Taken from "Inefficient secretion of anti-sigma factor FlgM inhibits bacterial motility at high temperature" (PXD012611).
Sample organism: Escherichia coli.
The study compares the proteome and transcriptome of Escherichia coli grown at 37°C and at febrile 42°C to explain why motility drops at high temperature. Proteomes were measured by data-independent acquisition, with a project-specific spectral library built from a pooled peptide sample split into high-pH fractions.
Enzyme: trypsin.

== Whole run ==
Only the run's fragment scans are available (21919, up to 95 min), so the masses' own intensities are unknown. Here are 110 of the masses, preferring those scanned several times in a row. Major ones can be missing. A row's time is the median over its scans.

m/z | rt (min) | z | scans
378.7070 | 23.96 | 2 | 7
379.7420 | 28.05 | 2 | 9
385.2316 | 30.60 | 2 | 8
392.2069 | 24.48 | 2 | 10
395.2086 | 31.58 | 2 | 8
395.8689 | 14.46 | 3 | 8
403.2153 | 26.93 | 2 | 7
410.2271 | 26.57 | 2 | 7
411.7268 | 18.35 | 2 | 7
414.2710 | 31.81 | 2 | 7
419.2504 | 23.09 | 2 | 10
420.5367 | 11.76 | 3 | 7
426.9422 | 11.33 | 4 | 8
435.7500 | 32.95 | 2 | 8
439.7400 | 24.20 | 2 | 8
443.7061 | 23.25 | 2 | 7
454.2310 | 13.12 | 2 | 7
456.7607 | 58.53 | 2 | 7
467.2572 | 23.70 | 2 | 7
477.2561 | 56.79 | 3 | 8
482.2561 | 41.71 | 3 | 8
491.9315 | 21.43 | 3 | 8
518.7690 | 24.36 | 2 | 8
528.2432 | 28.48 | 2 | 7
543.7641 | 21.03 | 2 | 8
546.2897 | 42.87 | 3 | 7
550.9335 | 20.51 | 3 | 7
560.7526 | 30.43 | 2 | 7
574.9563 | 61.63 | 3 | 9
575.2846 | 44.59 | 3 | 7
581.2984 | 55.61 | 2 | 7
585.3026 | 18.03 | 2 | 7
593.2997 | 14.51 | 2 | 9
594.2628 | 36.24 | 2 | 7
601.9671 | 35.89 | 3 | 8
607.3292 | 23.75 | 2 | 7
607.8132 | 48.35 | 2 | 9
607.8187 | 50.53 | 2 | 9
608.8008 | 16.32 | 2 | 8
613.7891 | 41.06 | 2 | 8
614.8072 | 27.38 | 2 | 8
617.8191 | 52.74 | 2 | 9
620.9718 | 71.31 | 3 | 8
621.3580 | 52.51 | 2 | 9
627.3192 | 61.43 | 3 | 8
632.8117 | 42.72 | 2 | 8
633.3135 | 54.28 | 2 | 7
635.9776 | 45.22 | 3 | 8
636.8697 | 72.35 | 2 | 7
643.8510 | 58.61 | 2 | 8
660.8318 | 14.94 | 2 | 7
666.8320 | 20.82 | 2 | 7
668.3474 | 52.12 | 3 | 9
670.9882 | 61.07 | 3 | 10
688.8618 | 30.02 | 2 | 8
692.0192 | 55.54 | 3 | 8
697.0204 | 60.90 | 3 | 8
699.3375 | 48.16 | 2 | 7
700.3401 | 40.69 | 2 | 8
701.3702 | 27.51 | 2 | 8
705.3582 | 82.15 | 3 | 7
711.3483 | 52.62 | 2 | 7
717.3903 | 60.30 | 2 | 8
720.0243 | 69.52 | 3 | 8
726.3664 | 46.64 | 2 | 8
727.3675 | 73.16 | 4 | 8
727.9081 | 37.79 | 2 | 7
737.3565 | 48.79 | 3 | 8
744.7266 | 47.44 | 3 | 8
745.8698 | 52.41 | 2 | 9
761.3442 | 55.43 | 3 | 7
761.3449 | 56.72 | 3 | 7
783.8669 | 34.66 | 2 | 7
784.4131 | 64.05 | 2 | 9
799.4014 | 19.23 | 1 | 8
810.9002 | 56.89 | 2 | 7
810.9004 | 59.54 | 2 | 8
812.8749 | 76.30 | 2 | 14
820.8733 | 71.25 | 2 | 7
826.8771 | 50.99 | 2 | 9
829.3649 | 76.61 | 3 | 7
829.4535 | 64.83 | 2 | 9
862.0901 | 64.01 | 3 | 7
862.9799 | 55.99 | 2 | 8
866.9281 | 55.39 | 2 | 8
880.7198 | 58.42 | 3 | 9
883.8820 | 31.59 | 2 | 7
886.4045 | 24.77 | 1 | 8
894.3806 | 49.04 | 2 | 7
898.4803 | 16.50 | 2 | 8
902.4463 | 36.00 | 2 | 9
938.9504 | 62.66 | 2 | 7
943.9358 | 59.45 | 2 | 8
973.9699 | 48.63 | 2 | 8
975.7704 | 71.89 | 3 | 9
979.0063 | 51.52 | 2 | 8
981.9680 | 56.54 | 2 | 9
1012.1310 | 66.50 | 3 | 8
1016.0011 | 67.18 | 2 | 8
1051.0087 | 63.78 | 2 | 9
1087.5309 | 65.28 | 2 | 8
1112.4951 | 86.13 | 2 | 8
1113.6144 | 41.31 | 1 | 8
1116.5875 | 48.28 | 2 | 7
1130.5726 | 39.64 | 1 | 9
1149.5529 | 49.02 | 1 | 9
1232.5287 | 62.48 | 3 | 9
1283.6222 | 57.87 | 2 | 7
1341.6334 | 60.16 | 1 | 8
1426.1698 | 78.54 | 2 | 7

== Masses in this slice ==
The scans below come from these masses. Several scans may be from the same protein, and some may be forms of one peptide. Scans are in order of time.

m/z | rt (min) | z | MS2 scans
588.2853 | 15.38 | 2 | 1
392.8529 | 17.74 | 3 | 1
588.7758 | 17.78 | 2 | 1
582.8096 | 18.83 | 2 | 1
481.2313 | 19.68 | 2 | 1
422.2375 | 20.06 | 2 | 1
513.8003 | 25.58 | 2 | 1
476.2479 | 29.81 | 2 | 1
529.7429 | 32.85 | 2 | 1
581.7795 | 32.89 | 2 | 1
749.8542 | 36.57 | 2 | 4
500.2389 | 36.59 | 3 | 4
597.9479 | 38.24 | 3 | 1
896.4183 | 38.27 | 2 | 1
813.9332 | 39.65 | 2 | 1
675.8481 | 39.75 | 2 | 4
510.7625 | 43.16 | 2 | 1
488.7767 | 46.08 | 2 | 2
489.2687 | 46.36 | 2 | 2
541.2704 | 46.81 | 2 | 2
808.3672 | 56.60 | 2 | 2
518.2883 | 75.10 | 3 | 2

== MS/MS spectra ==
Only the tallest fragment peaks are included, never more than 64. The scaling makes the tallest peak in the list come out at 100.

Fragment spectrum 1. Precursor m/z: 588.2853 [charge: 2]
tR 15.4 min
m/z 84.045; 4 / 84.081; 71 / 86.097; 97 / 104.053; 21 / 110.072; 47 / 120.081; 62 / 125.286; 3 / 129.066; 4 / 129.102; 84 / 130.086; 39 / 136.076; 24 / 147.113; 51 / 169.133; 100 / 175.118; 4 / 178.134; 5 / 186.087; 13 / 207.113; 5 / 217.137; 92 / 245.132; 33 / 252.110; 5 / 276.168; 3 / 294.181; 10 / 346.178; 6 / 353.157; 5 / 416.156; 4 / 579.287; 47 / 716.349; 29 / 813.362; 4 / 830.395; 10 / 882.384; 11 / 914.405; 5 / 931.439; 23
Interpreted peaks:
ion	m/z
y1 +K	147.113
y2 +F	294.181
y6	579.287
y7 +H	716.349
y8 +N	830.395
y9 +T	931.439
b2 +LM	245.132
b3 +T	346.178
b9	882.384
y1-H2O	129.102
y1-NH3	130.086
y2-H2O	276.168
y8-NH3	813.362
y9-NH3	914.405
a2	217.137
internal-NH	252.110
internal-TNH	353.157
imm(K-NH3)	84.081
imm(L/I)	86.097
imm(M)	104.053
imm(H)	110.072
imm(F)	120.081
Top candidate: LMTNHGGGNFK (99%)

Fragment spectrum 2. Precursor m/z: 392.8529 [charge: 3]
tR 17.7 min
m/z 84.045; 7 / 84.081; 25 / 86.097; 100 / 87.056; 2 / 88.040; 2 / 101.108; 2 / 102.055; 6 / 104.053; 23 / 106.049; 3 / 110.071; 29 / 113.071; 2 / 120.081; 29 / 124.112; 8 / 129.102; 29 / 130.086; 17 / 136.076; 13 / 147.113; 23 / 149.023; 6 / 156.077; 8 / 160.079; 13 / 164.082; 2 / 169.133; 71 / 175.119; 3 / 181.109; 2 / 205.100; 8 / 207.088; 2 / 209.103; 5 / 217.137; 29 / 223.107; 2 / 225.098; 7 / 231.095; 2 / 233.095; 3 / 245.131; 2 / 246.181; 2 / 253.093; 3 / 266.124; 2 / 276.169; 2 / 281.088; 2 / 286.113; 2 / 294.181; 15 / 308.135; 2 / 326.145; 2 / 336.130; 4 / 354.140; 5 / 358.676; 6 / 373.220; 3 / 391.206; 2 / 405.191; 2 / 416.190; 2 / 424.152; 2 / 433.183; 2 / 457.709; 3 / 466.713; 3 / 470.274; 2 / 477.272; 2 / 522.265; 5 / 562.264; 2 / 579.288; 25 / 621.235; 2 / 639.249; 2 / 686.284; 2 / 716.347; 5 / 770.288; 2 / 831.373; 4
Against scan 1, the neutral mass is about 0.98 Da heavier. Recurring here: scan 1's b2, y1, y2, y6 and y7. Shifted by that mass: that scan's y8 to 831.373.
Interpreted peaks:
ion	m/z
y1 +K	147.113
y2 +F	294.181
y5 +GGN	522.265
y6 +G	579.288
y7 +H	716.347
y7^2	358.676
y8 +N(+0.98)	831.373
y8^2	416.190
y9^2 +T	466.713
b2 +LM	245.131
y1-H2O	129.102
y1-NH3	130.086
y2-H2O	276.169
y6-NH3	562.264
y9-H2O^2	457.709
b9-H2O^2	433.183
a2	217.137
internal-MT-CO	205.100
internal-N(+0.98)H-CO	225.098
internal-MT	233.095
internal-N(+0.98)H	253.093
internal-GGGN	286.113
internal-TN(+0.98)H-H2O	336.130
internal-TN(+0.98)H	354.140
imm(K-NH3)	84.081
imm(L/I)	86.097
imm(N)	87.056
imm(K)	101.108
imm(M)	104.053
imm(H)	110.071
imm(F)	120.081
Top candidate: LMTN(+0.98)HGGGNFK (99%)

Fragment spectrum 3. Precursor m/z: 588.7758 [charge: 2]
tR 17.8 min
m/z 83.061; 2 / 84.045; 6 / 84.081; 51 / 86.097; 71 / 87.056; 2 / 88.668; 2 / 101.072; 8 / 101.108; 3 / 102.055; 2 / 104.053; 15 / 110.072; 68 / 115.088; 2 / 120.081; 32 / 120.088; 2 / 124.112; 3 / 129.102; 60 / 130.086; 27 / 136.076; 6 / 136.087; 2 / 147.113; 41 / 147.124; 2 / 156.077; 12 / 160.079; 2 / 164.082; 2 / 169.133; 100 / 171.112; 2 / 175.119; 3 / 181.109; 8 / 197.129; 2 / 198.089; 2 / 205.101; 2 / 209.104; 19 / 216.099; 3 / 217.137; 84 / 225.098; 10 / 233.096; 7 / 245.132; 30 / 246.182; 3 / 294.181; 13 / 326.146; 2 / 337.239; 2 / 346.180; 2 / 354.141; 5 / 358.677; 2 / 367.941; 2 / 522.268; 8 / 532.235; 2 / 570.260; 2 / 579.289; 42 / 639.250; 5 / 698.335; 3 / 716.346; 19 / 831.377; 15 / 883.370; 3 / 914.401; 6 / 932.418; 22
Same neutral mass as scan 2, in a different charge state and at about the same time. The peaks in common include that scan's b2, y1, y2, y5, y6, y7, y7^2 and y8.
Interpreted peaks:
ion	m/z
y1 +K	147.113
y2 +F	294.181
y5 +GGN	522.268
y6 +G	579.289
y7 +H	716.346
y7^2	358.677
y8 +N(+0.98)	831.377
y9 +T	932.418
y10^2 +M	532.235
b2 +LM	245.132
b3 +T	346.180
b9	883.370
y1-H2O	129.102
y1-NH3	130.086
a2	217.137
internal-MT-CO	205.101
internal-MT	233.096
internal-TN(+0.98)H	354.141
imm(K-NH3)	84.081
imm(L/I)	86.097
imm(N)	87.056
imm(K)	101.108
imm(M)	104.053
imm(H)	110.072
imm(F)	120.081
Top candidate: LMTN(+0.98)HGGGNFK (99%)

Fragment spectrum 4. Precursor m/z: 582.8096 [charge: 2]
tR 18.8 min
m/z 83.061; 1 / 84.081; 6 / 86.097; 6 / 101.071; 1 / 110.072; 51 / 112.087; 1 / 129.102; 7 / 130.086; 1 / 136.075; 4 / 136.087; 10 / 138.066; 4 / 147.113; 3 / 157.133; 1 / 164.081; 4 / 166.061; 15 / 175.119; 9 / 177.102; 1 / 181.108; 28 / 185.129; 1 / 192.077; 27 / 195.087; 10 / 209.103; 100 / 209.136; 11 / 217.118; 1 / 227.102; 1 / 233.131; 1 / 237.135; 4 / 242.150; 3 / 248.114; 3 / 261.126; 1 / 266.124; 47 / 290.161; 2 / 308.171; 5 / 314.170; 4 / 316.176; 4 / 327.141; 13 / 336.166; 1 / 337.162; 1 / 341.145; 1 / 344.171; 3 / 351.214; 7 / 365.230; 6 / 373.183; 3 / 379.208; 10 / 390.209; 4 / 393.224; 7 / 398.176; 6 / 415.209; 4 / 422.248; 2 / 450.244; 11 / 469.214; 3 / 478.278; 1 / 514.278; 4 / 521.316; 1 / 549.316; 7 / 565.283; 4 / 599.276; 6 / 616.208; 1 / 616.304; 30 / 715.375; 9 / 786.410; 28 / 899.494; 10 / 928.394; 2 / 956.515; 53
Interpreted peaks:
ion	m/z
y1 +R	175.119
y3 +NT	390.209
y5 +PE	616.304
y6 +V	715.375
y7 +A	786.410
y8 +I	899.494
y9 +G	956.515
b2 +AH	209.103
b3 +G	266.124
b4 +I	379.208
b5 +A	450.244
b6 +V	549.316
y3-NH3	373.183
y5-NH3	599.276
b3-H2O	248.114
a2	181.108
a4	351.214
a5	422.248
a6	521.316
internal-IA-CO	157.133
internal-IA	185.129
internal-HG	195.087
internal-PE	227.102
internal-GIA	242.150
internal-HGI	308.171
internal-PEN	341.145
imm(L/I)	86.097
imm(H)	110.072
imm(R-NH3)	112.087
Top candidate: AHGIAVPENTR (99%)

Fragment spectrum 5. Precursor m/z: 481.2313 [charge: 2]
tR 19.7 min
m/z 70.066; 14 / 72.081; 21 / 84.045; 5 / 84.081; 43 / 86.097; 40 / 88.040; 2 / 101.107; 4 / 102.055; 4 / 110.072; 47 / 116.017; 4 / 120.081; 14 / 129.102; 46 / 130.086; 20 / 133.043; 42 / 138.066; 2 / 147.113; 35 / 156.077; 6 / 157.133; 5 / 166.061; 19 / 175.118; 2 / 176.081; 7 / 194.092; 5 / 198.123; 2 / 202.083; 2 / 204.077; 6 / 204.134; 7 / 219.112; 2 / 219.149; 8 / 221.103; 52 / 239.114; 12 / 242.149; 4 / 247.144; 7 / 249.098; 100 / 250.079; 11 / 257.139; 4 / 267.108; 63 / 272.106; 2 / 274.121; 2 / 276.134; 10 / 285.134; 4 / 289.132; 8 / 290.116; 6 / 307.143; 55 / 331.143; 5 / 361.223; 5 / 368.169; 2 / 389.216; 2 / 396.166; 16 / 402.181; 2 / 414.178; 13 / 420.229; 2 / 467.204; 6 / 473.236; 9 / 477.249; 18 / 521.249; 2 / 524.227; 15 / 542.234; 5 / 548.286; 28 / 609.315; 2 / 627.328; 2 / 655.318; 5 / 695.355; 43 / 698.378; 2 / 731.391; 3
Interpreted peaks:
ion	m/z
y1 +K	147.113
y2 +C(+57.02)	307.143
y3 +L	420.229
y4 +G	477.249
y5 +A	548.286
y6 +F	695.355
b2 +EH	267.108
b3 +F	414.178
b5 +AG	542.234
b6 +L	655.318
y1-H2O	129.102
y1-NH3	130.086
y2-H2O	289.132
y2-NH3	290.116
b2-H2O	249.098
b3-H2O	396.166
b4-H2O	467.204
b5-H2O	524.227
a1	102.055
a2	239.114
a6	627.328
internal-FA	219.112
internal-AGL	242.149
internal-HF-CO	257.139
internal-LC(+57.02)	274.121
internal-FAG	276.134
internal-HF	285.134
internal-GLC(+57.02)	331.143
internal-FAGL	389.216
internal-AGLC(+57.02)	402.181
imm(E-H2O)	84.045
imm(K-NH3)	84.081
imm(L/I)	86.097
imm(K)	101.107
imm(H)	110.072
imm(F)	120.081
imm(C(cam))	133.043
Top candidate: EHFAGLC(+57.02)K (99%)

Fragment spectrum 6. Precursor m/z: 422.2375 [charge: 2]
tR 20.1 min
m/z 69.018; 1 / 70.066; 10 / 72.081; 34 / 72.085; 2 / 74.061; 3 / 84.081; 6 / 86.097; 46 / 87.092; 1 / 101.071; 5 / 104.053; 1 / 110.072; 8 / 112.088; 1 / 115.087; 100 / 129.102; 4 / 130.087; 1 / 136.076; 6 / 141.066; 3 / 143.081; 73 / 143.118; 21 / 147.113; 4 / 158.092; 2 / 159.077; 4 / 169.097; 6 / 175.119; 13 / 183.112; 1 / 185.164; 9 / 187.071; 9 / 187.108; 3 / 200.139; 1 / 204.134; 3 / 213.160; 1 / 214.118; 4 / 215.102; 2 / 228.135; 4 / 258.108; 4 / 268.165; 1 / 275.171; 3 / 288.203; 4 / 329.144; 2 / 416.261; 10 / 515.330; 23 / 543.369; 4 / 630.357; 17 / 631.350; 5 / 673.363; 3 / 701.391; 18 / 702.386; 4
Interpreted peaks:
ion	m/z
y1 +R	175.119
y2 +L	288.203
y3 +Q	416.261
y4 +V	515.330
y5 +D	630.357
y6 +A	701.391
b2 +AA	143.081
b3 +A	214.118
b4 +D	329.144
y1-NH3	158.092
a2	115.087
internal-AD-CO	159.077
internal-AD	187.071
internal-DV-CO	187.108
internal-VQ-CO	200.139
internal-DV	215.102
internal-VQ	228.135
internal-AAD	258.108
imm(V)	72.081
imm(L/I)	86.097
imm(Q)	101.071
imm(R-NH3)	112.088
Top candidate: AAADVQLR (99%)

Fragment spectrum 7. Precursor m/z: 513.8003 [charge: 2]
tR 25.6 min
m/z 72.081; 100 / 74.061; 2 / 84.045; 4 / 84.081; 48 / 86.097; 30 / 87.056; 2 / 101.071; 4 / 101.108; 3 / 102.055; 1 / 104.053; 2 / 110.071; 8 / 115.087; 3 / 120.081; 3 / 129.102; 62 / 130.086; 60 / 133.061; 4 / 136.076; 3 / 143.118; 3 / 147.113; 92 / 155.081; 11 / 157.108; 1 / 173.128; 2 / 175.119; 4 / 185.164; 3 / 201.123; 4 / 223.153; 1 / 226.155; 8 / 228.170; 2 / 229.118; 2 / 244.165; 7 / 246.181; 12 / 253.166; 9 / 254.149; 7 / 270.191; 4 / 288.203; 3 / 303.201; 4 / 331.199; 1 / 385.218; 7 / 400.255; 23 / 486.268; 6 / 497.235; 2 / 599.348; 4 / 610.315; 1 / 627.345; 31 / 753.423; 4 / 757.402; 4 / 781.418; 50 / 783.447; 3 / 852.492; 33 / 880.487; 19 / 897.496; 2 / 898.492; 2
Interpreted peaks:
ion	m/z
y1 +K	147.113
y2 +V	246.181
y3 +G	303.201
y4 +P	400.255
y7 +DEL	757.402
b2 +LR	270.191
b3 +D	385.218
b5 +EL	627.345
b7 +PG	781.418
b8 +V	880.487
y1-H2O	129.102
y1-NH3	130.086
y2-H2O	228.170
b2-NH3	253.166
b4-NH3	497.235
b5-NH3	610.315
a5	599.348
a7	753.423
a8	852.492
internal-PG	155.081
internal-PGV	254.149
imm(V)	72.081
imm(E-H2O)	84.045
imm(K-NH3)	84.081
imm(L/I)	86.097
imm(K)	101.108
imm(E)	102.055
Top candidate: LRDELPGVK (99%)

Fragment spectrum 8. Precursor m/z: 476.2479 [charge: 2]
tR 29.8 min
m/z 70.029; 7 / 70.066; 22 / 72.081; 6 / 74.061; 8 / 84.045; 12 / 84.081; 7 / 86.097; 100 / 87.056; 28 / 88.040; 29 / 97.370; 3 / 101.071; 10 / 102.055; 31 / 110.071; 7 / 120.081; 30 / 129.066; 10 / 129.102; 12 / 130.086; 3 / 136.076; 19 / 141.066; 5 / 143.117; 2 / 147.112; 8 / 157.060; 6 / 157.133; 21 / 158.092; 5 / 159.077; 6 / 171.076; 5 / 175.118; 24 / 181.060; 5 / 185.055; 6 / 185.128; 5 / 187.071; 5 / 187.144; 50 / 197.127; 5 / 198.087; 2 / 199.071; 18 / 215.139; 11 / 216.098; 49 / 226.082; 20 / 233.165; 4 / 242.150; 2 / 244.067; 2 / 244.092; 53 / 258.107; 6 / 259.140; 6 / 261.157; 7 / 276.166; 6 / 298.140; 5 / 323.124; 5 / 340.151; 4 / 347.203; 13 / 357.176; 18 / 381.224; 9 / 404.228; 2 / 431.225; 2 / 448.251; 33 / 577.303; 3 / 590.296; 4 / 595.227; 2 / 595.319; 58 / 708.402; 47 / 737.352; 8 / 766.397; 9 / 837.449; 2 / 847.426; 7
Interpreted peaks:
ion	m/z
y1 +R	175.118
y2 +T	276.166
y3 +A	347.203
y4 +T	448.251
y5 +F	595.319
y6 +L	708.402
y7 +E	837.449
b2 +NE	244.092
b3 +L	357.176
y1-NH3	158.092
y2-NH3	259.140
y4-NH3	431.225
y5-H2O	577.303
b2-H2O	226.082
b3-NH3	340.151
a1	87.056
a2	216.098
imm(T)	74.061
imm(E-H2O)	84.045
imm(L/I)	86.097
imm(E)	102.055
imm(F)	120.081
Top candidate: NELFTATR (99%)

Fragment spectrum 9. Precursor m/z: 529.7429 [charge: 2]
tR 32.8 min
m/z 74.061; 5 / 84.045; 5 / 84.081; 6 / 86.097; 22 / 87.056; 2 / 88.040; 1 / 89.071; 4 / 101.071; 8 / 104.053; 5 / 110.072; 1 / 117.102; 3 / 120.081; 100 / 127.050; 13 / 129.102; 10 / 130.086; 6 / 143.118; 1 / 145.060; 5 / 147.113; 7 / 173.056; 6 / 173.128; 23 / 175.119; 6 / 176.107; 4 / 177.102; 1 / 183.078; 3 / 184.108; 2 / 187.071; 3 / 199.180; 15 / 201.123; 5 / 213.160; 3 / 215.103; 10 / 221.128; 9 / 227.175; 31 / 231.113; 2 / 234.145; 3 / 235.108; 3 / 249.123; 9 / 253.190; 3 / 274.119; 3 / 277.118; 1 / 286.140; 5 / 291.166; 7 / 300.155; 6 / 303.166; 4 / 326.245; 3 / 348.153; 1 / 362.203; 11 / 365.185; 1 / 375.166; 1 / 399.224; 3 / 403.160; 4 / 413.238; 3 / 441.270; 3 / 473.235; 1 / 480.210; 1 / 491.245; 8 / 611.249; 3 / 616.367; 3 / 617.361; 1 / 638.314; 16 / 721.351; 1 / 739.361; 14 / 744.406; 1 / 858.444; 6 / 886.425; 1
Interpreted peaks:
ion	m/z
y1 +K	147.113
y2 +S	234.145
y3 +G	291.166
y4 +A	362.203
y5 +E	491.245
y6 +F	638.314
y7 +T	739.361
y8 +F	886.425
b2 +GD	173.056
y1-H2O	129.102
y1-NH3	130.086
y5-H2O	473.235
y7-H2O	721.351
b4-H2O	403.160
a2	145.060
internal-FT-CO	221.128
internal-FT-H2O	231.113
internal-FT	249.123
internal-FE	277.118
internal-FEA	348.153
imm(T)	74.061
imm(E-H2O)	84.045
imm(K-NH3)	84.081
imm(D)	88.040
imm(F)	120.081
Top candidate: GDFTFEAGSK (99%)

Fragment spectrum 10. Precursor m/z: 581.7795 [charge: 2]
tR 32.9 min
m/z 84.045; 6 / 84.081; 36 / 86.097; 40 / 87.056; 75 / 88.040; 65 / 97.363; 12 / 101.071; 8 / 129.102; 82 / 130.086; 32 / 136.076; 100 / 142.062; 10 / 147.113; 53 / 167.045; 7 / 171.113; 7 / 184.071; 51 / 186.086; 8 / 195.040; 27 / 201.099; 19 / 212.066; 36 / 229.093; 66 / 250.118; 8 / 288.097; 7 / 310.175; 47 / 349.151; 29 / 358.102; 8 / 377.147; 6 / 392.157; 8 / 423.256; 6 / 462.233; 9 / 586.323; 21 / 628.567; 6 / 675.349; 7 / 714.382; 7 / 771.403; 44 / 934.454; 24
Interpreted peaks:
ion	m/z
y1 +K	147.113
y2 +Y	310.175
y3 +L	423.256
y4 +Y	586.323
y5 +Q	714.382
y6 +G	771.403
b2 +NN	229.093
b3 +Y	392.157
y1-H2O	129.102
y1-NH3	130.086
b2-NH3	212.066
a1	87.056
a2	201.099
internal-GQ	186.086
internal-YGQ	349.151
internal-GQYL	462.233
imm(Q-NH3)	84.045
imm(K-NH3)	84.081
imm(L/I)	86.097
imm(Q)	101.071
imm(Y)	136.076
Top candidate: NNYGQYLYK (99%)

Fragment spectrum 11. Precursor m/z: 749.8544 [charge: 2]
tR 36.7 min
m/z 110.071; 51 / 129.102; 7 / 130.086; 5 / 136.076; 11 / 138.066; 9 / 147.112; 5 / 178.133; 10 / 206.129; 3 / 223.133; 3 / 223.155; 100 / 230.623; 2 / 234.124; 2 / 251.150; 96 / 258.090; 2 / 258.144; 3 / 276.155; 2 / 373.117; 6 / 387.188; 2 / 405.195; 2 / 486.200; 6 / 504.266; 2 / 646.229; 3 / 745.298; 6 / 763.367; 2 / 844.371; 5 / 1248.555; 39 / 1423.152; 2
Interpreted peaks:
ion	m/z
y1 +K	147.112
y2 +E	276.155
y3 +E	405.195
y4 +V	504.266
y6 +C(+57.02)V	763.367
y10	1248.555
b2 +HL	251.150
y1-H2O	129.102
y1-NH3	130.086
y2-H2O	258.144
y3-H2O	387.188
a2	223.155
internal-PC(+57.02)	258.090
internal-PC(+57.02)D	373.117
internal-LPC(+57.02)D	486.200
internal-PC(+57.02)DIC(+57.02)	646.229
internal-PC(+57.02)DIC(+57.02)V	745.298
imm(H)	110.071
Top candidate: HLPC(+57.02)DIC(+57.02)VVEEK (99%)

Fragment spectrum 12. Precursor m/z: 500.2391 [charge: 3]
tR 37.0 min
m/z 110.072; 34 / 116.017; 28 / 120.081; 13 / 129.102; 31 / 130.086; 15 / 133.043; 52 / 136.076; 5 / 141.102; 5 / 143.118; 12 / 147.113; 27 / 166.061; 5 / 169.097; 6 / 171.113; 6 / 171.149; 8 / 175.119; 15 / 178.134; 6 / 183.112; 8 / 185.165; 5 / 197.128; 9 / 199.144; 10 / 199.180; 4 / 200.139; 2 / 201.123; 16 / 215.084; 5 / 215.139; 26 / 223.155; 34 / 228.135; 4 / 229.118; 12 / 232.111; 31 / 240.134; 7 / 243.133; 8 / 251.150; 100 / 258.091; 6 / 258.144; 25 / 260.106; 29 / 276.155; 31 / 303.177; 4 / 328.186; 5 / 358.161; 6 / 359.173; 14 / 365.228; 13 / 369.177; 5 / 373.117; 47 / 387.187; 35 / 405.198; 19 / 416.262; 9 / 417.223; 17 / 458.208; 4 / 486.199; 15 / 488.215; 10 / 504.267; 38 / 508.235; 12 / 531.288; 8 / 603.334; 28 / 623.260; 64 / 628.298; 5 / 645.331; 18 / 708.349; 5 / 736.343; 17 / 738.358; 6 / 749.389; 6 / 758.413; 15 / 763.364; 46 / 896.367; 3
Same neutral mass as scan 11, in a different charge state and at about the same time. Shared peaks include that scan's b2, y1, y2, y3, y4 and y6.
Interpreted peaks:
ion	m/z
y1 +K	147.113
y2 +E	276.155
y3 +E	405.198
y4 +V	504.267
y5 +V	603.334
y6 +C(+57.02)	763.364
b2 +HL	251.150
b4 +PC(+57.02)	508.235
b5 +D	623.260
b6 +I	736.343
b7 +C(+57.02)	896.367
y1-H2O	129.102
y1-NH3	130.086
y2-H2O	258.144
y3-H2O	387.187
a2	223.155
a6	708.349
internal-VV-CO	171.149
internal-VV	199.144
internal-DI-CO	201.123
internal-DI	229.118
internal-C(+57.02)V-CO	232.111
internal-PC(+57.02)	258.091
internal-C(+57.02)V	260.106
internal-VVE	328.186
internal-VEE	358.161
internal-C(+57.02)VV	359.173
internal-PC(+57.02)D	373.117
internal-LPC(+57.02)D	486.199
internal-DIC(+57.02)V	488.215
imm(H)	110.072
imm(C(cam))	133.043
Top candidate: HLPC(+57.02)DIC(+57.02)VVEEK (99%)
Looks chimeric with: ELLNDLQR, charge 2, m/z 500.77; its peaks: y1 175.119, b2 243.133, y2 303.177, y3 416.262, y4 531.288, y5 645.331, y6 758.413

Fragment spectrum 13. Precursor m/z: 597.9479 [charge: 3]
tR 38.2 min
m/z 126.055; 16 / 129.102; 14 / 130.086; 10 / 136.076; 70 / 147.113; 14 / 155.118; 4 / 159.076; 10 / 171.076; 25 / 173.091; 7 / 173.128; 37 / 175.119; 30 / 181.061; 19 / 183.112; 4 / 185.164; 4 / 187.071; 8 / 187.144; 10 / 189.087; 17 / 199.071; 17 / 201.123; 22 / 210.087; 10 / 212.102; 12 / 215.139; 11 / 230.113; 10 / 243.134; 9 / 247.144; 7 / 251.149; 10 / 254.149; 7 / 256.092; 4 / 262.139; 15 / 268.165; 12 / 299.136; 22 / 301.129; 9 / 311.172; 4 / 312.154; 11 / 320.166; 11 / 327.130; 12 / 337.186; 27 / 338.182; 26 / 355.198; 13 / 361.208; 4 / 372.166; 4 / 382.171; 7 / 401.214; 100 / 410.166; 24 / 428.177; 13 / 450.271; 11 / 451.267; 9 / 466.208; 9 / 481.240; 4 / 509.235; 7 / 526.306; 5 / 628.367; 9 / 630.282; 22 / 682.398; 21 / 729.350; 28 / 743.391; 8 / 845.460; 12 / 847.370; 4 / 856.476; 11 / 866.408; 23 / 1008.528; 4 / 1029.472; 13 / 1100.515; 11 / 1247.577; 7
Interpreted peaks:
ion	m/z
y1 +R	175.119
y3 +PE	401.214
y5 +ND	630.282
y6 +V	729.350
y7 +H	866.408
y8 +Y	1029.472
y9 +A	1100.515
y10 +F	1247.577
b2-H2O	199.071
b3-H2O	256.092
b4-H2O	327.130
b5-H2O	428.177
a2	189.087
internal-GAT-H2O	212.102
internal-GAT	230.113
internal-AYH	372.166
internal-VFAY	481.240
imm(Y)	136.076
Top candidate: ESGATVFAYHVNDPER (99%)

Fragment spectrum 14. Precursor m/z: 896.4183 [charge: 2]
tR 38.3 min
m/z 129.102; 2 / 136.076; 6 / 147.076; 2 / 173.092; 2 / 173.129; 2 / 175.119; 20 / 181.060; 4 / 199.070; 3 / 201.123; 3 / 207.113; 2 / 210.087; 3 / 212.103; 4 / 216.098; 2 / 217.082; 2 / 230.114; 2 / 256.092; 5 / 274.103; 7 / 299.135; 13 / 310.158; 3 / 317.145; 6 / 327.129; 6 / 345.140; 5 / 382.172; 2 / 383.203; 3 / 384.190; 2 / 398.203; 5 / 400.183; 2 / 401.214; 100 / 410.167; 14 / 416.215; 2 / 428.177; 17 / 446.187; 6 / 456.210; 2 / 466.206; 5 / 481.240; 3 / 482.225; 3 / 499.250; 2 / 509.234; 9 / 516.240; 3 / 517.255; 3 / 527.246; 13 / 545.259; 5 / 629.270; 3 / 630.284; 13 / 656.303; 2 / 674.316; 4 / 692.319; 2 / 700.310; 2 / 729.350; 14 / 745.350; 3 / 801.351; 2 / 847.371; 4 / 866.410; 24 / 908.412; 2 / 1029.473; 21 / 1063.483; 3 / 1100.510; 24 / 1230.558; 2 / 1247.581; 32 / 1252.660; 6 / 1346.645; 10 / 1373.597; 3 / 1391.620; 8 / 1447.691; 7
Same neutral mass as scan 13, in a different charge state and at about the same time. Recurring here: that scan's y1, y3, y5, y6, y7, y8, y9 and y10.
Interpreted peaks:
ion	m/z
y1 +R	175.119
y3 +PE	401.214
y4 +D	516.240
y5 +N	630.284
y6 +V	729.350
y7 +H	866.410
y8 +Y	1029.473
y9 +A	1100.510
y10 +F	1247.581
y11 +V	1346.645
y12 +T	1447.691
b2 +ES	217.082
b3 +G	274.103
b4 +A	345.140
b5 +T	446.187
b6 +V	545.259
b7 +F	692.319
b10 +AYH	1063.483
b13 +VND	1391.620
y3-H2O	383.203
y3-NH3	384.190
y10-NH3	1230.558
b2-H2O	199.070
b3-H2O	256.092
b4-H2O	327.129
b5-H2O	428.177
b6-H2O	527.246
b7-H2O	674.316
b8-H2O	745.350
b9-H2O	908.412
a4	317.145
internal-AT	173.092
internal-TV-CO	173.129
internal-TV	201.123
internal-GAT-H2O	212.103
internal-SGA	216.098
internal-GAT	230.114
internal-HVND	466.206
internal-VFAY	481.240
imm(Y)	136.076
Top candidate: ESGATVFAYHVNDPER (99%)

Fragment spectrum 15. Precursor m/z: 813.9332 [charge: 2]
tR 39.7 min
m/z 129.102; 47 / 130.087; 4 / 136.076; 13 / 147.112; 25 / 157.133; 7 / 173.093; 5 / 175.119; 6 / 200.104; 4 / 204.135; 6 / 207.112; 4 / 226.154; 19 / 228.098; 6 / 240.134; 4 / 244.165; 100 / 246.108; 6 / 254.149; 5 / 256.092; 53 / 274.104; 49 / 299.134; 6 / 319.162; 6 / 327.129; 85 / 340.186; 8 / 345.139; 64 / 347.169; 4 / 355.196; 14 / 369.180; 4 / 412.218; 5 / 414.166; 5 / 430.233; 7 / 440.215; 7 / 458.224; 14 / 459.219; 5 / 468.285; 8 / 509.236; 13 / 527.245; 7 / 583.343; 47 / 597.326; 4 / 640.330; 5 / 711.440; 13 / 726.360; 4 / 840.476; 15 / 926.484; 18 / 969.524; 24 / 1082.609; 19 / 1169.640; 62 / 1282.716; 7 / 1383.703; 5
Interpreted peaks:
ion	m/z
y1 +K	147.112
y2 +P	244.165
y5 +PLE	583.343
y6 +K	711.440
y7 +E	840.476
y8 +E	969.524
y9 +L	1082.609
y10 +S	1169.640
y11 +I	1282.716
b3 +N(+0.98)GT	274.104
b4 +A	345.139
b5 +I	458.224
b13	1383.703
y1-H2O	129.102
y1-NH3	130.087
y2-H2O	226.154
y3-H2O	355.196
y4-H2O	468.285
b3-H2O	256.092
b4-H2O	327.129
b5-H2O	440.215
b6-H2O	527.245
b7-H2O	640.330
a3	246.108
a5	430.233
internal-TA	173.093
internal-PLE	340.186
Top candidate: N(+0.98)GTAISLEEKPLEPK (98%)

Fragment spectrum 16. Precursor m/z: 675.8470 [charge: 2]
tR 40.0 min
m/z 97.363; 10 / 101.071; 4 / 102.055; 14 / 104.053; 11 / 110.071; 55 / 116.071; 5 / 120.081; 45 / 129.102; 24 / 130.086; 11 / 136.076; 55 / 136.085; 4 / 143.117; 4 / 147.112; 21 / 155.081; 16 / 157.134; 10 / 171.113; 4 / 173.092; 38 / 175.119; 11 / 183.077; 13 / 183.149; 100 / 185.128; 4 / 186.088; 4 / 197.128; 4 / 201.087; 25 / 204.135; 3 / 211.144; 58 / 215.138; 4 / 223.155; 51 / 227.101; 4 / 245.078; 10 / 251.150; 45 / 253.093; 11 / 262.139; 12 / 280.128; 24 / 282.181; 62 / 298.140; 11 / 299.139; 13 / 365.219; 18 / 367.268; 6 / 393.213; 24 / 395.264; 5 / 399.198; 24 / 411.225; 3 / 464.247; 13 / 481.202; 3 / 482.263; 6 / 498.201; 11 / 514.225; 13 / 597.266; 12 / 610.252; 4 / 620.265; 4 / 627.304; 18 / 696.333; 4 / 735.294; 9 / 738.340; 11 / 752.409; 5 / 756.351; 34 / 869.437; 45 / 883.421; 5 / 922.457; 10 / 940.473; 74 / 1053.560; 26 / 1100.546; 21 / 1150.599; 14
Interpreted peaks:
ion	m/z
y1 +K	147.112
y2 +D	262.139
y3 +H	399.198
y4 +D	514.225
y5 +L	627.304
y6 +E	756.351
y7 +I	869.437
y8 +A	940.473
y9 +L	1053.560
y10 +P	1150.599
b2 +EA	201.087
b3 +P	298.140
b4 +L	411.225
b5 +A	482.263
y1-H2O	129.102
y1-NH3	130.086
y6-H2O	738.340
y8-H2O	922.457
b2-H2O	183.077
b3-H2O	280.128
b4-H2O	393.213
b5-H2O	464.247
a1	102.055
a2	173.092
internal-LA-CO	157.134
internal-PL-CO	183.149
internal-LA	185.128
internal-PL	211.144
internal-DH	253.093
internal-APL	282.181
internal-PLAI	395.264
internal-LDHD	481.202
imm(H)	110.071
Top candidate: EAPLAIELDHDK (99%)

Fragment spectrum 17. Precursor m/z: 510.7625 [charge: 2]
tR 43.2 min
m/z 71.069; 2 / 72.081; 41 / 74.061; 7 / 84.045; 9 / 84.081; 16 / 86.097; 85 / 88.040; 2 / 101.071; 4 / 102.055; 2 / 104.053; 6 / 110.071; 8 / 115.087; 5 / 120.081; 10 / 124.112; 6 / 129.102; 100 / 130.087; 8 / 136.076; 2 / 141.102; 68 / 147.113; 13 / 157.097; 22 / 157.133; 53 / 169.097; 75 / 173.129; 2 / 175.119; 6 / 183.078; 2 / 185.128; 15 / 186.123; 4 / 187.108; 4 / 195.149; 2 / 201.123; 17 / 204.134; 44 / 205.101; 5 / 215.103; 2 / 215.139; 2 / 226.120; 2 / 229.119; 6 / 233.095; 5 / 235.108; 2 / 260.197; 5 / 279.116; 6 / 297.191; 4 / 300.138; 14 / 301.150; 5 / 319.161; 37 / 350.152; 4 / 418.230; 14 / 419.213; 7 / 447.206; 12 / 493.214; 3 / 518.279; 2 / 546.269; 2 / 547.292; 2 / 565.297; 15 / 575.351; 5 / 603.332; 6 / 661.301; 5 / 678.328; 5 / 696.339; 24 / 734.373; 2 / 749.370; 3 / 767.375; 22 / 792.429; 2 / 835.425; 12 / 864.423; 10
Interpreted peaks:
ion	m/z
y1 +K	147.113
y2 +G	204.134
y3 +N(+0.98)	319.161
y4 +V	418.230
y5 +F	565.297
y6 +M	696.339
y7 +A	767.375
y8 +P	864.423
b2 +GV	157.097
y1-NH3	130.087
y2-H2O	186.123
y2-NH3	187.108
y3-H2O	301.150
a2	129.102
internal-PA-CO	141.102
internal-PA	169.097
internal-VN(+0.98)	215.103
internal-MF	279.116
internal-PAM	300.138
internal-AMF	350.152
internal-PAMF	447.206
internal-MFVN(+0.98)	493.214
internal-PAMFVN(+0.98)	661.301
imm(V)	72.081
imm(K-NH3)	84.081
imm(M)	104.053
imm(F)	120.081
Top candidate: GVPAMFVN(+0.98)GK (99%)

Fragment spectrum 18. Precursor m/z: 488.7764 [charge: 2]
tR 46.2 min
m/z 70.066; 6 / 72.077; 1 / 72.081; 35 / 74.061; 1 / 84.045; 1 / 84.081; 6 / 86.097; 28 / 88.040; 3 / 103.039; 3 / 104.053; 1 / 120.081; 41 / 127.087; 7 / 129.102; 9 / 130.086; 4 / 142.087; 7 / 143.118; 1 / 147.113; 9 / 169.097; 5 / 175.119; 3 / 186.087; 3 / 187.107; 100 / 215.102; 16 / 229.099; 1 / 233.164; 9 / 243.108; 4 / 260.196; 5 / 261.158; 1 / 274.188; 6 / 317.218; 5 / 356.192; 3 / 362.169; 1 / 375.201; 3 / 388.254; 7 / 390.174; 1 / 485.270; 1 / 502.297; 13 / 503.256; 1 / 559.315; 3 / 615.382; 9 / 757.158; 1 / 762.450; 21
Interpreted peaks:
ion	m/z
y1 +K	147.113
y2 +I	260.196
y3 +G	317.218
y4 +A	388.254
y5 +N	502.297
y6 +I	615.382
y7 +F	762.450
b2 +DV	215.102
b3 +F	362.169
y1-H2O	129.102
y1-NH3	130.086
y5-NH3	485.270
a1	88.040
a2	187.107
internal-NA	186.087
internal-FI-CO	233.164
internal-NAG	243.108
internal-FI	261.158
internal-INAG	356.192
internal-FIN	375.201
imm(V)	72.081
imm(K-NH3)	84.081
imm(L/I)	86.097
imm(F)	120.081
Top candidate: DVFINAGIK (99%)

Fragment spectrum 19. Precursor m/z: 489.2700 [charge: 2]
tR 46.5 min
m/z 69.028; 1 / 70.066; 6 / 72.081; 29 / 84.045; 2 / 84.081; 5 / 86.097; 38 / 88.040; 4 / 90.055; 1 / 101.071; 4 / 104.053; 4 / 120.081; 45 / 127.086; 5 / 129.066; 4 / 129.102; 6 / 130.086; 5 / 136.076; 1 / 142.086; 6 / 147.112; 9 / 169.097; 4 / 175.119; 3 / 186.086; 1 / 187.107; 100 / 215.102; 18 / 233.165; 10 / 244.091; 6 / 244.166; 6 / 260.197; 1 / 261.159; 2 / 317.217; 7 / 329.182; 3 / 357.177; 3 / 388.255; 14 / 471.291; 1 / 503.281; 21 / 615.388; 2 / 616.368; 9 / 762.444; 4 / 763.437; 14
Relative to scan 18, this peptide measures about 0.99 Da heavier. Recurring here: that scan's b2, y1, y2, y3 and y4. Moved by the same mass: that scan's y5 to 503.281, y6 to 616.368, y7 to 763.437.
Interpreted peaks:
ion	m/z
y1 +K	147.112
y2 +I	260.197
y3 +G	317.217
y4 +A	388.255
y5 +N(+0.98)	503.281
y6 +I	616.368
y7 +F	763.437
b2 +DV	215.102
y1-H2O	129.102
y1-NH3	130.086
a1	88.040
a2	187.107
internal-AG-CO	101.071
internal-AG	129.066
internal-FI-CO	233.165
internal-N(+0.98)AG	244.091
internal-FI	261.159
internal-IN(+0.98)AG	357.177
imm(V)	72.081
imm(K-NH3)	84.081
imm(L/I)	86.097
imm(F)	120.081
Top candidate: DVFIN(+0.98)AGIK (99%)

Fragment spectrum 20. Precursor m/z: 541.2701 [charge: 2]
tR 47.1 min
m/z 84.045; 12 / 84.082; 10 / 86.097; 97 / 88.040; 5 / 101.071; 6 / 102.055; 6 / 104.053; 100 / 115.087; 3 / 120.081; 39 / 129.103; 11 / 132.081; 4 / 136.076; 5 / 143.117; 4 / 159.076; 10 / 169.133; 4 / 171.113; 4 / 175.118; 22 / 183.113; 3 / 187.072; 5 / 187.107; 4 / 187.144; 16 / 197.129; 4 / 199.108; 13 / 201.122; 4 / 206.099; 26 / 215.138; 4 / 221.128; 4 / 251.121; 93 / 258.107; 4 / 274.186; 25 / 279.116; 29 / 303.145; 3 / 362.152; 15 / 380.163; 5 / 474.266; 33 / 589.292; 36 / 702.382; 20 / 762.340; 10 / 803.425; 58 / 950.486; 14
Interpreted peaks:
ion	m/z
y1 +R	175.118
y2 +V	274.186
y4 +AE	474.266
y5 +N(+0.98)	589.292
y6 +I	702.382
y7 +T	803.425
y8 +F	950.486
b2 +MF	279.116
b3 +T	380.163
b3-H2O	362.152
a2	251.121
internal-N(+0.98)A-CO	159.076
internal-N(+0.98)A	187.072
internal-TI-CO	187.144
internal-TI-H2O	197.129
internal-TI	215.138
imm(E-H2O)	84.045
imm(L/I)	86.097
imm(E)	102.055
imm(M)	104.053
imm(F)	120.081
Top candidate: MFTIN(+0.98)AEVR (99%)

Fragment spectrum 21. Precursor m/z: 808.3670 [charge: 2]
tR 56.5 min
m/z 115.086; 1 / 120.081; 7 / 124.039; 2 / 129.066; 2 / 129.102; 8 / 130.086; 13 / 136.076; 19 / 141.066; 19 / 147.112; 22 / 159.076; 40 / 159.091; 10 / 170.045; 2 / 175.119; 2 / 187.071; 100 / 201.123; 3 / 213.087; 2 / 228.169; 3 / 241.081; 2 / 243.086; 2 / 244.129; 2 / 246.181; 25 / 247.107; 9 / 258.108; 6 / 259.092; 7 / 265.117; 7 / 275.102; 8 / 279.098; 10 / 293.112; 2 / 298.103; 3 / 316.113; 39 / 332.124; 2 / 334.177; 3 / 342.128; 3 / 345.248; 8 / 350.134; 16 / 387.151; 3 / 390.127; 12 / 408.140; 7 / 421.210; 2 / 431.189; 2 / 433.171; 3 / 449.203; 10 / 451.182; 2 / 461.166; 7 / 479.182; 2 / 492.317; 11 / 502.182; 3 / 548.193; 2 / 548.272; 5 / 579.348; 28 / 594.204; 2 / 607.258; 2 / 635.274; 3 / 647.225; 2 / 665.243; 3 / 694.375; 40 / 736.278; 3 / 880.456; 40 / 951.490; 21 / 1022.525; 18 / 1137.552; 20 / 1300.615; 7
Interpreted peaks:
ion	m/z
y1 +K	147.112
y2 +V	246.181
y3 +V	345.248
y4 +F	492.317
y5 +S	579.348
y6 +N(+0.98)	694.375
y7 +W	880.456
y8 +A	951.490
y9 +A	1022.525
y10 +D	1137.552
y11 +Y	1300.615
b2 +GE	187.071
b3 +E	316.113
b4 +Y	479.182
b5 +D	594.204
b6 +A	665.243
b7 +A	736.278
y1-H2O	129.102
y1-NH3	130.086
y2-H2O	228.169
b3-H2O	298.103
b4-H2O	461.166
b6-H2O	647.225
a2	159.076
a4	451.182
internal-EE-H2O	241.081
internal-DAA	258.108
internal-EE	259.092
internal-EY-CO	265.117
internal-EY-H2O	275.102
internal-YD	279.098
internal-EY	293.112
internal-SFV	334.177
internal-YDA	350.134
internal-EYD-H2O	390.127
internal-EYD	408.140
internal-N(+0.98)SFV	449.203
imm(F)	120.081
imm(Y)	136.076
imm(W)	159.091
Top candidate: GEEYDAAWN(+0.98)SFVVK (99%)

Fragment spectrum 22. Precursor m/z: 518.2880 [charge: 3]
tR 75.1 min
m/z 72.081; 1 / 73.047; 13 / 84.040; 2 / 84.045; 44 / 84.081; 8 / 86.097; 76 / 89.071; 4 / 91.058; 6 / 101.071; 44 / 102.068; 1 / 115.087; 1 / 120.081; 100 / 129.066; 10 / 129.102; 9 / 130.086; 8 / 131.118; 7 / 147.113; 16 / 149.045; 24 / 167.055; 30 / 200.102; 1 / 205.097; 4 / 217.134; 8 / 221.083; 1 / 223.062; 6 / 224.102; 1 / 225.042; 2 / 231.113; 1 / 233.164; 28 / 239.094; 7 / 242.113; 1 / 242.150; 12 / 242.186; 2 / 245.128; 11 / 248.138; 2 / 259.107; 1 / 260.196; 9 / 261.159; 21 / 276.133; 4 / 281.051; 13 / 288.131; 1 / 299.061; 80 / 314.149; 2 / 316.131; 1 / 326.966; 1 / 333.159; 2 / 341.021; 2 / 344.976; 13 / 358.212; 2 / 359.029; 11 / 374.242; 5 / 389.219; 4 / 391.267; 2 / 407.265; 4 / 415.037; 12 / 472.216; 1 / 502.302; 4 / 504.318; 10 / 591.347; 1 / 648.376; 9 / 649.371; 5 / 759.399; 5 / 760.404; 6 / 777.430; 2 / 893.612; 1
Interpreted peaks: none
Top candidate: unassigned

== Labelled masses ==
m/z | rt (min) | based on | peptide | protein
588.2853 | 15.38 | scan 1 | LMTNHGGGNFK | hisS
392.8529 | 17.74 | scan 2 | LMTN(+0.98)HGGGNFK | hisS
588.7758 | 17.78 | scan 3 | LMTN(+0.98)HGGGNFK | hisS
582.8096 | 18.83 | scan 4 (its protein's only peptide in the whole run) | AHGIAVPENTR | panE (rests on one peptide)
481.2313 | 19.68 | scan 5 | EHFAGLC(+57.02)K | hisS
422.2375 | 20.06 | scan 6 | AAADVQLR | dsbA
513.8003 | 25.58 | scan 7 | LRDELPGVK | hisS
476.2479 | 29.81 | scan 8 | NELFTATR | suhB
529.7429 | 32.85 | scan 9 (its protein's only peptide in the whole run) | GDFTFEAGSK | cytR (rests on one peptide)
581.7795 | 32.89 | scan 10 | NNYGQYLYK | rfbA
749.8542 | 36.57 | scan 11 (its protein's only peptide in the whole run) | HLPC(+57.02)DIC(+57.02)VVEEK | glpF (rests on one peptide)
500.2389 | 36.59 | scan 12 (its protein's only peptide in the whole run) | HLPC(+57.02)DIC(+57.02)VVEEK | glpF (rests on one peptide)
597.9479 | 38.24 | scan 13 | ESGATVFAYHVNDPER | rfbA
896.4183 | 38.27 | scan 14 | ESGATVFAYHVNDPER | rfbA
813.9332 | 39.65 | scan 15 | N(+0.98)GTAISLEEKPLEPK | rfbA
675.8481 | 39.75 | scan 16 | EAPLAIELDHDK | rplY
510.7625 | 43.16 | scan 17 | GVPAMFVN(+0.98)GK | dsbA
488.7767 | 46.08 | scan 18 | DVFINAGIK | dsbA
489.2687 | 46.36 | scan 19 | DVFIN(+0.98)AGIK | dsbA
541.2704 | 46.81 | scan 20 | MFTIN(+0.98)AEVR | rplY
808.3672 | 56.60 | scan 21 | GEEYDAAWN(+0.98)SFVVK | dsbA
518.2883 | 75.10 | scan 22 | unknown | -

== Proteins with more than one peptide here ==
- Scans 1, 2, 3, 5 and 7: 3 peptides of Histidine--tRNA ligase (hisS, P60908). These scans cover residues 235-242 and 351-370 of its 424 residues.
- Scans 6, 17, 18, 19 and 21: 4 peptides of Thiol:disulfide interchange protein DsbA (dsbA, P0AEG5). These scans cover residues 129-151 and 160-177 of its 208 residues.
- Scans 10, 13, 14 and 15: 3 peptides of Glucose-1-phosphate thymidylyltransferase 1 (rfbA, P37744). These scans cover residues 130-145, 154-168 and 279-287 of its 293 residues.
- Scans 16 and 20: 2 peptides of Large ribosomal subunit protein bL25 (rplY, Q8XE69). These scans cover residues 1-9 and 35-46 of its 94 residues.